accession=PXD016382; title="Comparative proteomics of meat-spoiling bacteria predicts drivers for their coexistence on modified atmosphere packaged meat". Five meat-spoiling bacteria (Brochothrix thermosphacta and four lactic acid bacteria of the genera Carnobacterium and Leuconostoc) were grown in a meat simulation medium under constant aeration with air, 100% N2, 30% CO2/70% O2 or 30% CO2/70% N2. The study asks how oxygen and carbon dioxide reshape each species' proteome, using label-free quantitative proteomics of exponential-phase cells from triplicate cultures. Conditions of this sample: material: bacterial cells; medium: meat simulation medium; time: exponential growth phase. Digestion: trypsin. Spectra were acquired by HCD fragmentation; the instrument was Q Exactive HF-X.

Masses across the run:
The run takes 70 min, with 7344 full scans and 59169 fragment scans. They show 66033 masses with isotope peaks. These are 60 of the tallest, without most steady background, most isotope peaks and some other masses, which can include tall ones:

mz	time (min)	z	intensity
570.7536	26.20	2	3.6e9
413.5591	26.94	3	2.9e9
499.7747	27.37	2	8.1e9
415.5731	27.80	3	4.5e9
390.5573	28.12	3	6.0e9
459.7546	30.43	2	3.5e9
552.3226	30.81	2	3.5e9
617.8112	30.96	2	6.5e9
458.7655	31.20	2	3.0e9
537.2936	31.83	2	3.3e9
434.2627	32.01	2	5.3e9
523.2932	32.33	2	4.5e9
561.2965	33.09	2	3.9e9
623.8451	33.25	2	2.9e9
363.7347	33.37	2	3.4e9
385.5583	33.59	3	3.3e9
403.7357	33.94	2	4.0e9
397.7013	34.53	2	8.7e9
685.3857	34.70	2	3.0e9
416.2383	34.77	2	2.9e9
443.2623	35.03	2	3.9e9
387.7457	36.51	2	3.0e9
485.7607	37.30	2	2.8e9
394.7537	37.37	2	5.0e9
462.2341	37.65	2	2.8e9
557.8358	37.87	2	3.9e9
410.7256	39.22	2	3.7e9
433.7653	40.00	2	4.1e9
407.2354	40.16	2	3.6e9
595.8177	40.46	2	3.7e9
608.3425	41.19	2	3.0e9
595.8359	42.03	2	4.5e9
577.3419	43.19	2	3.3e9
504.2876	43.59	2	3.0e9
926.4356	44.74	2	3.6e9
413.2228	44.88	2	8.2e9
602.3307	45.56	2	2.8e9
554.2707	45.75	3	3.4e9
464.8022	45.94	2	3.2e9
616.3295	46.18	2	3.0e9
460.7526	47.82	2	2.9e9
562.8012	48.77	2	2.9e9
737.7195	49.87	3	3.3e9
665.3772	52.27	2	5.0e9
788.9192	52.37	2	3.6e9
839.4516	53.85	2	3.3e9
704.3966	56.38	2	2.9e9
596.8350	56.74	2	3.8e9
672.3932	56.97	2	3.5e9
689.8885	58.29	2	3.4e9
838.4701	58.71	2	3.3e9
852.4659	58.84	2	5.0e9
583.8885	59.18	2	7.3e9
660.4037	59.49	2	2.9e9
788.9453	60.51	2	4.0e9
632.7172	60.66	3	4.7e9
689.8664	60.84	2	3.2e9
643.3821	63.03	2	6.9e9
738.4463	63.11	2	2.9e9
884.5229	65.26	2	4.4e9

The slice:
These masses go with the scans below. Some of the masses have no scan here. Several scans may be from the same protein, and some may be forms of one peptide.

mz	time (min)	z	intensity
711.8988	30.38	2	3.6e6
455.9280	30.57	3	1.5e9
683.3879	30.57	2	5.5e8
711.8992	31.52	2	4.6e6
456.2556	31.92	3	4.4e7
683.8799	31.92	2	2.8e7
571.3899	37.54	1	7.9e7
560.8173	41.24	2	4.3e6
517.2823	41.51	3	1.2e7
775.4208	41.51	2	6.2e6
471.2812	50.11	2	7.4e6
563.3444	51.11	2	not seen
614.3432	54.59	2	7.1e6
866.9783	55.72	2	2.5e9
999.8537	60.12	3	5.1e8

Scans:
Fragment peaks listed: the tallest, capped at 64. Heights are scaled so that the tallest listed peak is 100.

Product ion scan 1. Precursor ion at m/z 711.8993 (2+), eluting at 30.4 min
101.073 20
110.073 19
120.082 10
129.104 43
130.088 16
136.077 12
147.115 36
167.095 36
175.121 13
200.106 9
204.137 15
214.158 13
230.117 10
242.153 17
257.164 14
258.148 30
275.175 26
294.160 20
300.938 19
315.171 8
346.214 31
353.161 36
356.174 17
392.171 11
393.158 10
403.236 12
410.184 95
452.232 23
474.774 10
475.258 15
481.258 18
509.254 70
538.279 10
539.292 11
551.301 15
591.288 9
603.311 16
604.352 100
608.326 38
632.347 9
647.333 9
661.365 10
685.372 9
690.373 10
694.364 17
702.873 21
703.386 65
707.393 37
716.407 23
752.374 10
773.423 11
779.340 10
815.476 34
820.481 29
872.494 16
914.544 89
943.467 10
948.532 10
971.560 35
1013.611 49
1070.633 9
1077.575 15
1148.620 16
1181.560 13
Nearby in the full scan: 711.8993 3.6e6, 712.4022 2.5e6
Fragment ions: {"147.115": "y1 +K", "275.175": "y2 +Q", "346.214": "y3 +A", "475.258": "y4 +E", "603.311": "y5 +Q", "716.407": "y6 +I", "815.476": "y7 +V", "914.544": "y8 +V", "1013.611": "y9 +V", "604.352": "y10^2 +H(+57.02)", "410.184": "b3 +TNH(+57.02)", "509.254": "b4 +V", "608.326": "b5 +V", "707.393": "b6 +V", "820.481": "b7 +I", "948.532": "b8 +Q", "474.774": "b8^2", "1077.575": "b9 +E", "539.292": "b9^2", "1148.620": "b10 +A", "129.104": "y1-18", "130.088": "y1-17", "257.164": "y2-18", "258.148": "y2-17", "392.171": "b3-18", "393.158": "b3-17", "690.373": "b6-17", "481.258": "a4", "703.386": "precursor-17^2", "200.106": "internal AQ", "214.158": "internal IQ-28", "242.153": "internal IQ", "294.160": "internal H(+57.02)V", "101.073": "imm(Q)", "110.073": "imm(H)"}
Ranking:
1. TNH(+57.02)VVVIQEAQK, likely
From: Alpha-ketoacid dehydrogenase subunit beta (pdhB, A0A1D2LSI4), if the peptide is right

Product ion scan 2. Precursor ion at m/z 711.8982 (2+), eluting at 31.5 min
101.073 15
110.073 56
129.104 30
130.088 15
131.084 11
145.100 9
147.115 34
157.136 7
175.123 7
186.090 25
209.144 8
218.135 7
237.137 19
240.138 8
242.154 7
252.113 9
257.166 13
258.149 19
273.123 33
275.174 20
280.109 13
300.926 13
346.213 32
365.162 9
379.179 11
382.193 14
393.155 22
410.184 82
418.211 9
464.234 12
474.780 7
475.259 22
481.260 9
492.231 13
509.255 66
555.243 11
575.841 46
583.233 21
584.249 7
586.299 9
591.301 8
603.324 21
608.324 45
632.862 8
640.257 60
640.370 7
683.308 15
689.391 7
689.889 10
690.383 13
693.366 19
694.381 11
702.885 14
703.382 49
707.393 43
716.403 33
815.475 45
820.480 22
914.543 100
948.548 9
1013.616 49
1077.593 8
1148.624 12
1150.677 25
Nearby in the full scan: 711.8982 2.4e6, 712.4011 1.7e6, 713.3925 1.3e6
Fragment ions: {"147.115": "y1 +K", "275.174": "y2 +Q", "346.213": "y3 +A", "475.259": "y4 +E", "603.324": "y5 +Q", "716.403": "y6 +I", "815.475": "y7 +V", "914.543": "y8 +V", "1013.616": "y9 +V", "1150.677": "y10 +H", "575.841": "y10^2", "632.862": "y11^2 +N", "273.123": "b2 +(+57.02)-TN", "410.184": "b3 +H", "509.255": "b4 +V", "608.324": "b5 +V", "707.393": "b6 +V", "820.480": "b7 +I", "948.548": "b8 +Q", "1077.593": "b9 +E", "1148.624": "b10 +A", "129.104": "y1-18", "130.088": "y1-17", "257.166": "y2-18", "258.149": "y2-17", "393.155": "b3-17", "492.231": "b4-17", "591.301": "b5-17", "131.084": "a1", "382.193": "a3", "481.260": "a4", "703.382": "precursor-17^2", "209.144": "internal HV-28", "237.137": "internal HV", "242.154": "internal IQ", "252.113": "internal NH", "101.073": "imm(Q)", "110.073": "imm(H)"}
Ranking:
1. (+57.02)-TNHVVVIQEAQK, probable
From: Alpha-ketoacid dehydrogenase subunit beta (pdhB, A0A1D2LSI4)

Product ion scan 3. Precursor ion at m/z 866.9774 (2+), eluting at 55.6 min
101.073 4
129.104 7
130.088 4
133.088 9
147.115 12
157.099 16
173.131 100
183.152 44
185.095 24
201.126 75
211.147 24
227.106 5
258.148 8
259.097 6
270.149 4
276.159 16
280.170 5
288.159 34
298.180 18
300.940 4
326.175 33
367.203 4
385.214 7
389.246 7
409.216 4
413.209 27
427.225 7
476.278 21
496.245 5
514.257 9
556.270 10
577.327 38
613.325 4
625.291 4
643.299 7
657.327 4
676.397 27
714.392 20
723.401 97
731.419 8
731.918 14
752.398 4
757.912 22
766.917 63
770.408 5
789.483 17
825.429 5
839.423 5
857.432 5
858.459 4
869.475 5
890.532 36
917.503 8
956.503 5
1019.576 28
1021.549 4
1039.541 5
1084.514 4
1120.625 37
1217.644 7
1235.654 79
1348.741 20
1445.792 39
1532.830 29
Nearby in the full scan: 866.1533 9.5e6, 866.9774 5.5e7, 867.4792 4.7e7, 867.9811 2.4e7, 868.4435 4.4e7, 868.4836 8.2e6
Fragment ions: {"147.115": "y1 +K", "276.159": "y2 +E", "389.246": "y3 +I", "476.278": "y4 +S", "577.327": "y5 +T", "676.397": "y6 +V", "789.483": "y7 +L", "890.532": "y8 +T", "1019.576": "y9 +E", "1120.625": "y10 +T", "1235.654": "y11 +D", "1348.741": "y12 +I", "1445.792": "y13 +P", "723.401": "y13^2", "1532.830": "y14 +S", "766.917": "y14^2", "201.126": "b2 +TV", "288.159": "b3 +S", "385.214": "b4 +P", "613.325": "b6 +ID", "129.104": "y1-18", "130.088": "y1-17", "258.148": "y2-18", "1217.644": "y11-18", "714.392": "y13-18^2", "757.912": "y14-18^2", "270.149": "b3-18", "367.203": "b4-18", "1039.541": "b10-18", "173.131": "a2", "858.459": "precursor-17^2", "157.099": "internal SP-28", "183.152": "internal PI-28", "185.095": "internal SP", "211.147": "internal PI", "280.170": "internal SPI-18", "298.180": "internal SPI", "326.175": "internal PID", "413.209": "internal SPID", "427.225": "internal PIDT", "556.270": "internal PIDTE"}
Ranking:
1. TVSPIDTETLVTSIEK, confident
From: Alpha-ketoacid dehydrogenase subunit beta (pdhB, A0A1D2LSI4)

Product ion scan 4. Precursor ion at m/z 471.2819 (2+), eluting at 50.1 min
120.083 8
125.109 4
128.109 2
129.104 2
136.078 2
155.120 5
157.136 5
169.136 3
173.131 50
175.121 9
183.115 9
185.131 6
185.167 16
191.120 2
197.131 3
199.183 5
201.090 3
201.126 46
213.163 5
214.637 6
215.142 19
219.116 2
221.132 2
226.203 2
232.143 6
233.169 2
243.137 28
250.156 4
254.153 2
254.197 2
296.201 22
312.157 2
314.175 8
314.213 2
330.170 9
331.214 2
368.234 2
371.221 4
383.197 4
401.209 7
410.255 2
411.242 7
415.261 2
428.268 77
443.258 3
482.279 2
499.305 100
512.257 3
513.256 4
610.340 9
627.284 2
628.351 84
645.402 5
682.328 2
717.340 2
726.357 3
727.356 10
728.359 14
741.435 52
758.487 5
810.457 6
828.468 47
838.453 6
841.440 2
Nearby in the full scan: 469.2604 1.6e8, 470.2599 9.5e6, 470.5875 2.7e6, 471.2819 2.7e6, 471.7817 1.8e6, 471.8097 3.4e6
Fragment ions: {"175.121": "y1 +R", "232.143": "y2 +G", "331.214": "y3 +V", "428.268": "y4 +P", "214.637": "y4^2", "499.305": "y5 +A", "250.156": "y5^2", "628.351": "y6 +E", "741.435": "y7 +L", "371.221": "y7^2", "828.468": "y8 +S", "201.126": "b2 +LS", "314.213": "b3 +L", "443.258": "b4 +E", "410.255": "y4-18", "411.242": "y4-17", "482.279": "y5-17", "610.340": "y6-18", "810.457": "y8-18", "183.115": "b2-18", "296.201": "b3-18", "173.131": "a2", "415.261": "a4", "169.136": "internal PV-28", "197.131": "internal PV", "201.090": "internal EA", "215.142": "internal LE-28", "243.137": "internal LE", "254.153": "internal PVG", "312.157": "internal SLE-18", "314.175": "internal LEA", "330.170": "internal SLE", "401.209": "internal SLEA"}
Ranking:
1. LSLEAPVGR, confident
From: Alpha-ketoacid dehydrogenase subunit beta (pdhB, A0A1D2LSI4)

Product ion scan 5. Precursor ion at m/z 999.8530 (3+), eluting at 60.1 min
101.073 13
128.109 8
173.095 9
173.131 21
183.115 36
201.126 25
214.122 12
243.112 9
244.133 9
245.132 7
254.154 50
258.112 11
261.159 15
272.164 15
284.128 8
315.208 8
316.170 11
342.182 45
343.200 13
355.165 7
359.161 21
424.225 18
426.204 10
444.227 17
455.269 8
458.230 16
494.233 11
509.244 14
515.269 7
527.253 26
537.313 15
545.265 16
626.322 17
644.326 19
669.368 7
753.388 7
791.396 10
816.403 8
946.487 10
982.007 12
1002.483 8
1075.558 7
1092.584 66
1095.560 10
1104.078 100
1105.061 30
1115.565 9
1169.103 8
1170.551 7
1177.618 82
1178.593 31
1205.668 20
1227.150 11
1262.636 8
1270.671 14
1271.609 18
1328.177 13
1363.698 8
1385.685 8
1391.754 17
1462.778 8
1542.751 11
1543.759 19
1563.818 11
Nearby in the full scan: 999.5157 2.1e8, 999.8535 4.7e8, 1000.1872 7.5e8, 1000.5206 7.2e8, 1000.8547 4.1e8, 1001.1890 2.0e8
Fragment ions: {"261.159": "y2 +NK", "424.225": "y3 +Y", "537.313": "y4 +I", "753.388": "y6 +TD", "1092.584": "y9 +PNK", "1205.668": "y10 +L", "1391.754": "y11 +W", "1462.778": "y12 +A", "1563.818": "y13 +T", "946.487": "y16^2 +QAE", "982.007": "y17^2 +A", "1104.078": "y19^2 +PF", "1177.618": "y20^2 +F", "1227.150": "y21^2 +V", "1270.671": "y22^2 +S", "1328.177": "y23^2 +D", "1363.698": "y24^2 +A", "201.126": "b2 +VT", "272.164": "b3 +A", "343.200": "b4 +A", "458.230": "b5 +D", "545.265": "b6 +S", "644.326": "b7 +V", "791.396": "b8 +F", "244.133": "y2-17", "1075.558": "y9-17", "1095.560": "y19-17^2", "1169.103": "y20-17^2", "183.115": "b2-18", "254.154": "b3-18", "527.253": "b6-18", "626.322": "b7-18", "173.131": "a2", "315.208": "a4", "173.095": "internal TA", "245.132": "internal FP", "258.112": "internal AAD", "316.170": "internal PFA", "359.161": "internal TAAD", "444.227": "internal PFAQ", "515.269": "internal PFAQA", "669.368": "internal PNKTDI", "101.073": "imm(Q)"}
Ranking:
1. VTAADSVFPFAQAETAWLPNKTDIYNK, confident
From: Alpha-ketoacid dehydrogenase subunit beta (pdhB, A0A1D2LSI4)
Likely also present: VNQIGTLTETFDAIEM(+15.99)AK [z=2] - b2 214.122, b3 342.182, b4 455.269, y4 494.233, y10 1170.551, y14 1542.751

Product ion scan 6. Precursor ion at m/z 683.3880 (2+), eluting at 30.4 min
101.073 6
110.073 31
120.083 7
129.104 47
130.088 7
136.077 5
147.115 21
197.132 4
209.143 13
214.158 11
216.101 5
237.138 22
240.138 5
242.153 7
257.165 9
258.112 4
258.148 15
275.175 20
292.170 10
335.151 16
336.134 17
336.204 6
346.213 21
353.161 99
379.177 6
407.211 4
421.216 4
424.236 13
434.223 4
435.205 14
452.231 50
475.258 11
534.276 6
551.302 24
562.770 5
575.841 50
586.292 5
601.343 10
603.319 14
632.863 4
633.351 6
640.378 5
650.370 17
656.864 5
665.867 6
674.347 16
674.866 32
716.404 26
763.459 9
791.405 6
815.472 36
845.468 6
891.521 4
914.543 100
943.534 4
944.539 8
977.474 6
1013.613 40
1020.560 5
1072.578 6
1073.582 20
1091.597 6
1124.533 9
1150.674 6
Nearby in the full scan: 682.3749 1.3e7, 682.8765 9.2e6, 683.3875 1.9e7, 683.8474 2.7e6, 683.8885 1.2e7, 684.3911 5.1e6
Compared with scan 2, this peptide measures about 57.02 Da lighter. Recurring here: scan 2's y5, y6, y7, y8, y9, y10, y10^2 and y11^2. Shifted by that mass: scan 2's b2 to 216.101, b3 to 353.161, b4 to 452.231, b5 to 551.302, b6 to 650.370.
Fragment ions: {"147.115": "y1 +K", "275.175": "y2 +Q", "346.213": "y3 +A", "475.258": "y4 +E", "603.319": "y5 +Q", "716.404": "y6 +I", "815.472": "y7 +V", "914.543": "y8 +V", "1013.613": "y9 +V", "1150.674": "y10 +H", "575.841": "y10^2", "632.863": "y11^2 +N", "216.101": "b2 +TN", "353.161": "b3 +H", "452.231": "b4 +V", "551.302": "b5 +V", "650.370": "b6 +V", "763.459": "b7 +I", "891.521": "b8 +Q", "1020.560": "b9 +E", "1091.597": "b10 +A", "129.104": "y1-18", "130.088": "y1-17", "257.165": "y2-18", "258.148": "y2-17", "586.292": "y5-17", "335.151": "b3-18", "336.134": "b3-17", "434.223": "b4-18", "435.205": "b4-17", "534.276": "b5-17", "1073.582": "b10-18", "424.236": "a4", "209.143": "internal HV-28", "214.158": "internal IQ-28", "237.138": "internal HV", "242.153": "internal IQ", "258.112": "internal QE", "101.073": "imm(Q)", "110.073": "imm(H)"}
Ranking:
1. TNHVVVIQEAQK, confident
From: Alpha-ketoacid dehydrogenase subunit beta (pdhB, A0A1D2LSI4)

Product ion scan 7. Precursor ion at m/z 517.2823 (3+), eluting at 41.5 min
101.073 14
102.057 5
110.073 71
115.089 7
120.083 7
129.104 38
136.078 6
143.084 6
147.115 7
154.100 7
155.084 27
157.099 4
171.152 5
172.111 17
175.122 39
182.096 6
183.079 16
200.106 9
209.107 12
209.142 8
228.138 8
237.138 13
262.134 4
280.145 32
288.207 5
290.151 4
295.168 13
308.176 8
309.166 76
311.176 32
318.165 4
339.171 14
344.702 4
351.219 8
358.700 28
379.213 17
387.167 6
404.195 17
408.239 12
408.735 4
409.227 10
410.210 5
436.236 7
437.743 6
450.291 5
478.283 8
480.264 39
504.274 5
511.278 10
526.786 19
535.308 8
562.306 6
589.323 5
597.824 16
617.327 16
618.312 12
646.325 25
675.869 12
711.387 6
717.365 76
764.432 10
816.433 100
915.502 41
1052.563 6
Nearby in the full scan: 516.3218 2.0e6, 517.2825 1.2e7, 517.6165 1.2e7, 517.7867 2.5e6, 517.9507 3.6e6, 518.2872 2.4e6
Fragment ions: {"175.122": "y1 +R", "290.151": "y2 +D", "404.195": "y3 +N", "646.325": "y5 +EI", "717.365": "y6 +A", "816.433": "y7 +V", "915.502": "y8 +V", "1052.563": "y9 +H", "526.786": "y9^2", "562.306": "y10^2 +A", "597.824": "y11^2 +A", "675.869": "y13^2 +GV", "711.387": "y14^2 +A", "200.106": "b2 +QA", "387.167": "y3-17", "182.096": "b2-18", "183.079": "b2-17", "339.171": "b4-17", "409.227": "b5-18", "410.210": "b5-17", "480.264": "b6-18", "617.327": "b7-18", "618.312": "b7-17", "309.166": "b7-18^2", "358.700": "b8-18^2", "408.239": "b9-18^2", "101.073": "a1", "172.111": "a2", "511.278": "precursor-18^3", "115.089": "internal AA-28", "129.104": "internal GV-28", "143.084": "internal AA", "157.099": "internal GV", "209.107": "internal AH", "209.142": "internal HV-28", "228.138": "internal IN", "237.138": "internal HV", "280.145": "internal AAH", "308.176": "internal AHV", "379.213": "internal VAAH", "102.057": "imm(E)", "110.073": "imm(H)"}
Ranking:
1. QAGVAAHVVAEINDR, confident
From: Alpha-ketoacid dehydrogenase subunit beta (pdhB, A0A1D2LSI4)

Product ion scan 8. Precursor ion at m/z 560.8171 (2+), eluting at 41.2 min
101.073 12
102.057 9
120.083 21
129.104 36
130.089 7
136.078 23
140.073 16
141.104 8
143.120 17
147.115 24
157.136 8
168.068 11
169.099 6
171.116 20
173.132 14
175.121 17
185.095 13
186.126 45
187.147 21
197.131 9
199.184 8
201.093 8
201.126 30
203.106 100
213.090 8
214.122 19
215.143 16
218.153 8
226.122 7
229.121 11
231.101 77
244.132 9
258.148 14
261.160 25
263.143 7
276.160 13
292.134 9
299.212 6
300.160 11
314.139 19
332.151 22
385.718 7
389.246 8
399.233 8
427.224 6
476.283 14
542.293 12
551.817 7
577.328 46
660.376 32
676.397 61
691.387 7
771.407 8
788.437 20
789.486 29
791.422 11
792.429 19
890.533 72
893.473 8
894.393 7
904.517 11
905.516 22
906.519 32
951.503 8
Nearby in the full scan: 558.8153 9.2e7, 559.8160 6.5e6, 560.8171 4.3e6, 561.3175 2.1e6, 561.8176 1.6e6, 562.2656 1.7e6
Against scan 3, the neutral mass is about 612.32 Da lighter. Shared peaks include scan 3's y1, y2, y3, y4, y5, y6, y7 and y8.
Fragment ions: {"147.115": "y1 +K", "276.160": "y2 +E", "389.246": "y3 +I", "476.283": "y4 +S", "577.328": "y5 +T", "676.397": "y6 +V", "789.486": "y7 +L", "890.533": "y8 +T", "231.101": "b2 +TE", "332.151": "b3 +T", "129.104": "y1-18", "130.089": "y1-17", "258.148": "y2-18", "213.090": "b2-18", "314.139": "b3-18", "427.224": "b4-18", "203.106": "a2", "551.817": "precursor-18^2", "173.132": "internal VT-28", "187.147": "internal TL-28", "197.131": "internal TL-18", "201.126": "internal VT", "215.143": "internal TL", "102.057": "imm(E)"}
Ranking:
1. TETLVTSIEK, confident
From: Alpha-ketoacid dehydrogenase subunit beta (pdhB, A0A1D2LSI4)

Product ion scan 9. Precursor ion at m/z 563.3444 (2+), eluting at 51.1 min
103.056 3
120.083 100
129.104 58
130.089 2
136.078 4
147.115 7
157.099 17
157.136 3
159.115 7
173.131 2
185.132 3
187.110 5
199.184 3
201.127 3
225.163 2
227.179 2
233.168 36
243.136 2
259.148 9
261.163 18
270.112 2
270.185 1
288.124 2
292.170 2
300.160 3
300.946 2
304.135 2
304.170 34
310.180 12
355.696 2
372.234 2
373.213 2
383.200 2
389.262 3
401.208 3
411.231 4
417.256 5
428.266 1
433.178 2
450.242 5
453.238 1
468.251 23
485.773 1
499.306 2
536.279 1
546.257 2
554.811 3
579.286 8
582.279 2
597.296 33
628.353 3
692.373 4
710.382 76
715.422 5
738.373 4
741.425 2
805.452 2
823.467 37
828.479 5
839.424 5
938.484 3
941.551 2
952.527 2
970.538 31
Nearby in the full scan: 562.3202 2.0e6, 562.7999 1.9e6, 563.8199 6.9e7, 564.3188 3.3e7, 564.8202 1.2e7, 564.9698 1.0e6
Compared with scan 4, the neutral mass is about 184.12 Da heavier. Recurring here: that scan's y4, y5, y6, y7 and y8.
Fragment ions: {"428.266": "y4", "499.306": "y5 +A", "628.353": "y6 +E", "741.425": "y7 +L", "828.479": "y8 +S", "941.551": "y9 +L", "185.132": "b2 +AI", "411.231": "y4-17", "157.136": "a2"}
Ranking:
1. AILSLEAPVGR, probable
From: Alpha-ketoacid dehydrogenase subunit beta (pdhB, A0A1D2LSI4)
Likely also present: GVFLIEGTYK [z=2] - y1 147.115, b2 157.099, b3 304.170, y2 310.180, b4 417.256, y4 468.251, y5 597.296, y6 710.382, y7 823.467, y8 970.538

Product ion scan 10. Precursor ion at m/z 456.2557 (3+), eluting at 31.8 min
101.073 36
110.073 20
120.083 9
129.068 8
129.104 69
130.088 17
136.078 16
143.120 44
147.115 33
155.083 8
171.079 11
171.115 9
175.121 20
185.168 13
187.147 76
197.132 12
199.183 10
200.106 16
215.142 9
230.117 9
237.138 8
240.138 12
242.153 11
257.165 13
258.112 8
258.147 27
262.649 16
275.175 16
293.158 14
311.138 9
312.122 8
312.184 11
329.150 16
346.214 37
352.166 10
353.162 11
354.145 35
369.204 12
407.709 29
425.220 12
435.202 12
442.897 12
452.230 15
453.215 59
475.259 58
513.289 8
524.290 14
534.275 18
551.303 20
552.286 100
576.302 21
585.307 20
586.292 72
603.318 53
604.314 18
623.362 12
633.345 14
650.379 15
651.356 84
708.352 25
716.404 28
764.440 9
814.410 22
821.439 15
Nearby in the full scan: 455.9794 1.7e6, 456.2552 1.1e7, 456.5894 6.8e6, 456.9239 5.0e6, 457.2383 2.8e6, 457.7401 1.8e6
Relative to scan 6, this peptide measures about 0.98 Da heavier. Recurring here: that scan's y1, y2, y3, y4, y5 and y6. Moved by the same mass: scan 6's b3 to 354.145, b4 to 453.215, b5 to 552.286, b6 to 651.356, b7 to 764.440.
Fragment ions: {"147.115": "y1 +K", "275.175": "y2 +Q", "346.214": "y3 +A", "475.259": "y4 +E", "603.318": "y5 +Q", "716.404": "y6 +I", "354.145": "b3 +TN(+0.98)H", "453.215": "b4 +V", "552.286": "b5 +V", "651.356": "b6 +V", "764.440": "b7 +I", "129.104": "y1-18", "130.088": "y1-17", "257.165": "y2-18", "258.147": "y2-17", "585.307": "y5-18", "586.292": "y5-17", "293.158": "y5-18^2", "435.202": "b4-18", "534.275": "b5-18", "425.220": "a4", "524.290": "a5", "623.362": "a6", "200.106": "internal AQ", "230.117": "internal QE-28", "237.138": "internal HV", "242.153": "internal IQ", "258.112": "internal QE", "311.138": "internal QEA-18", "329.150": "internal QEA", "352.166": "internal N(+0.98)HV", "101.073": "imm(Q)", "110.073": "imm(H)"}
Ranking:
1. TN(+0.98)HVVVIQEAQK, probable
From: Alpha-ketoacid dehydrogenase subunit beta (pdhB, A0A1D2LSI4)

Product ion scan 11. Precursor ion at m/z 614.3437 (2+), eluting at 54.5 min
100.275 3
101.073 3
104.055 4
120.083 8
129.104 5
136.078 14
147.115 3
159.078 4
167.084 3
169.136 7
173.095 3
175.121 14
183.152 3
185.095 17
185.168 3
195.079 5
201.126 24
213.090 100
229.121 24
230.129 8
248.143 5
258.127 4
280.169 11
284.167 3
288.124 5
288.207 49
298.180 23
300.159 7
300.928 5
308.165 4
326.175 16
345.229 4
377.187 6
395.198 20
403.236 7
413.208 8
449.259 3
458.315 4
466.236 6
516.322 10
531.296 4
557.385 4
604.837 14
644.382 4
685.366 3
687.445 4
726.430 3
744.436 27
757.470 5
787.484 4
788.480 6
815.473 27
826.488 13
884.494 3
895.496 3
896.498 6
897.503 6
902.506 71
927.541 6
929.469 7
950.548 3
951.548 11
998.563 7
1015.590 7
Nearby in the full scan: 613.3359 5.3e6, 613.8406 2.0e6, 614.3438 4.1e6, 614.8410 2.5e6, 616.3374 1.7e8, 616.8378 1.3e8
Fragment ions: {"175.121": "y1 +R", "288.207": "y2 +L", "403.236": "y3 +D", "516.322": "y4 +I", "744.436": "y6 +EV", "815.473": "y7 +A", "902.506": "y8 +S", "1015.590": "y9 +I", "213.090": "b2 +(+26.02)-EG", "326.175": "b3 +I", "413.208": "b4 +S", "726.430": "y6-18", "884.494": "y8-18", "998.563": "y9-17", "195.079": "b2-18", "308.165": "b3-18", "395.198": "b4-18", "466.236": "b5-18", "185.095": "a2", "298.180": "a3", "159.078": "internal SA", "201.126": "internal IS", "229.121": "internal EV", "288.124": "internal SAE", "300.159": "internal AEV"}
Ranking:
1. (+26.02)-EGISAEVIDLR, probable
From: Alpha-ketoacid dehydrogenase subunit beta (pdhB, A0A1D2LSI4)

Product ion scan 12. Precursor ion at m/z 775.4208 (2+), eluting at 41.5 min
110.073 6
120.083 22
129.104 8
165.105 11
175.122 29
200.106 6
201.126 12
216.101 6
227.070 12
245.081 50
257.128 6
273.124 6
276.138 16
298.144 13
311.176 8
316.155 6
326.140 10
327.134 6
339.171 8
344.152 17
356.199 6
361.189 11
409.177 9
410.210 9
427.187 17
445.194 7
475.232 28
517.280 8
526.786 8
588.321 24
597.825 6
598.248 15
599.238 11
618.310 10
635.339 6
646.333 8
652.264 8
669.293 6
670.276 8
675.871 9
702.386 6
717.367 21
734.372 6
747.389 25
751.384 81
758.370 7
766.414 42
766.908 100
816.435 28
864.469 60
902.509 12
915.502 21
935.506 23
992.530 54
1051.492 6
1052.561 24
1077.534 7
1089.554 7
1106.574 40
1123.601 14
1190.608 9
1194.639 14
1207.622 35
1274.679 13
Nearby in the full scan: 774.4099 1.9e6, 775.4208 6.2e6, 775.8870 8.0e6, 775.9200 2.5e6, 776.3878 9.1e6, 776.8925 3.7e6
Same neutral mass as scan 7, in a different charge state and at about the same time. Shared peaks include scan 7's y1, y6, y7, y8, y9, y9^2, y11^2 and y13^2.
Fragment ions: {"175.122": "y1 +R", "517.280": "y4 +IND", "717.367": "y6 +AE", "816.435": "y7 +V", "915.502": "y8 +V", "1052.561": "y9 +H", "526.786": "y9^2", "1123.601": "y10 +A", "1194.639": "y11 +A", "597.825": "y11^2", "675.871": "y13^2 +GV", "200.106": "b2 +QA", "257.128": "b3 +G", "356.199": "b4 +V", "635.339": "b7 +AAH", "273.124": "y2-17", "1106.574": "y10-17", "702.386": "y14-18^2", "339.171": "b4-17", "410.210": "b5-17", "618.310": "b7-17", "766.414": "precursor-18^2", "766.908": "precursor-17^2", "110.073": "imm(H)"}
Ranking:
1. QAGVAAHVVAEINDR, confident
From: Alpha-ketoacid dehydrogenase subunit beta (pdhB, A0A1D2LSI4)
Likely also present: EDVTNGAIYINGER [z=2] - b2 245.081, b3 344.152, y3 361.189, y4 475.232, y5 588.321, y6 751.384, y7 864.469, y8 935.506, y9 992.530, y11 1207.622

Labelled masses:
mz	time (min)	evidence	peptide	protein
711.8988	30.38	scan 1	TNH(+57.02)VVVIQEAQK (uncertain)	pdhB, if the peptide is right
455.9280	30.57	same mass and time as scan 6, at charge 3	TNHVVVIQEAQK	pdhB
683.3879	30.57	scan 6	TNHVVVIQEAQK	pdhB
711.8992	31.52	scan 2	(+57.02)-TNHVVVIQEAQK	pdhB
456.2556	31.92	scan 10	TN(+0.98)HVVVIQEAQK	pdhB
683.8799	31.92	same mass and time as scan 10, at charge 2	TN(+0.98)HVVVIQEAQK	pdhB
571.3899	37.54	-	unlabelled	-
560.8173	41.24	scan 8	TETLVTSIEK	pdhB
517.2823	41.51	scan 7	QAGVAAHVVAEINDR	pdhB
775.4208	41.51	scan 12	QAGVAAHVVAEINDR	pdhB
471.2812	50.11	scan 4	LSLEAPVGR	pdhB
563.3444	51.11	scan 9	AILSLEAPVGR	pdhB
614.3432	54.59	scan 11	(+26.02)-EGISAEVIDLR	pdhB
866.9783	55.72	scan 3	TVSPIDTETLVTSIEK	pdhB
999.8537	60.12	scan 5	VTAADSVFPFAQAETAWLPNKTDIYNK	pdhB

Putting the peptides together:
- Scans 2, 3, 4, 5, 6, 7, 8, 9, 10, 11 and 12: 8 peptides of Alpha-ketoacid dehydrogenase subunit beta (pdhB, A0A1D2LSI4). These scans cover residues 227-318 of its 325 residues. Scan 1 may belong here too.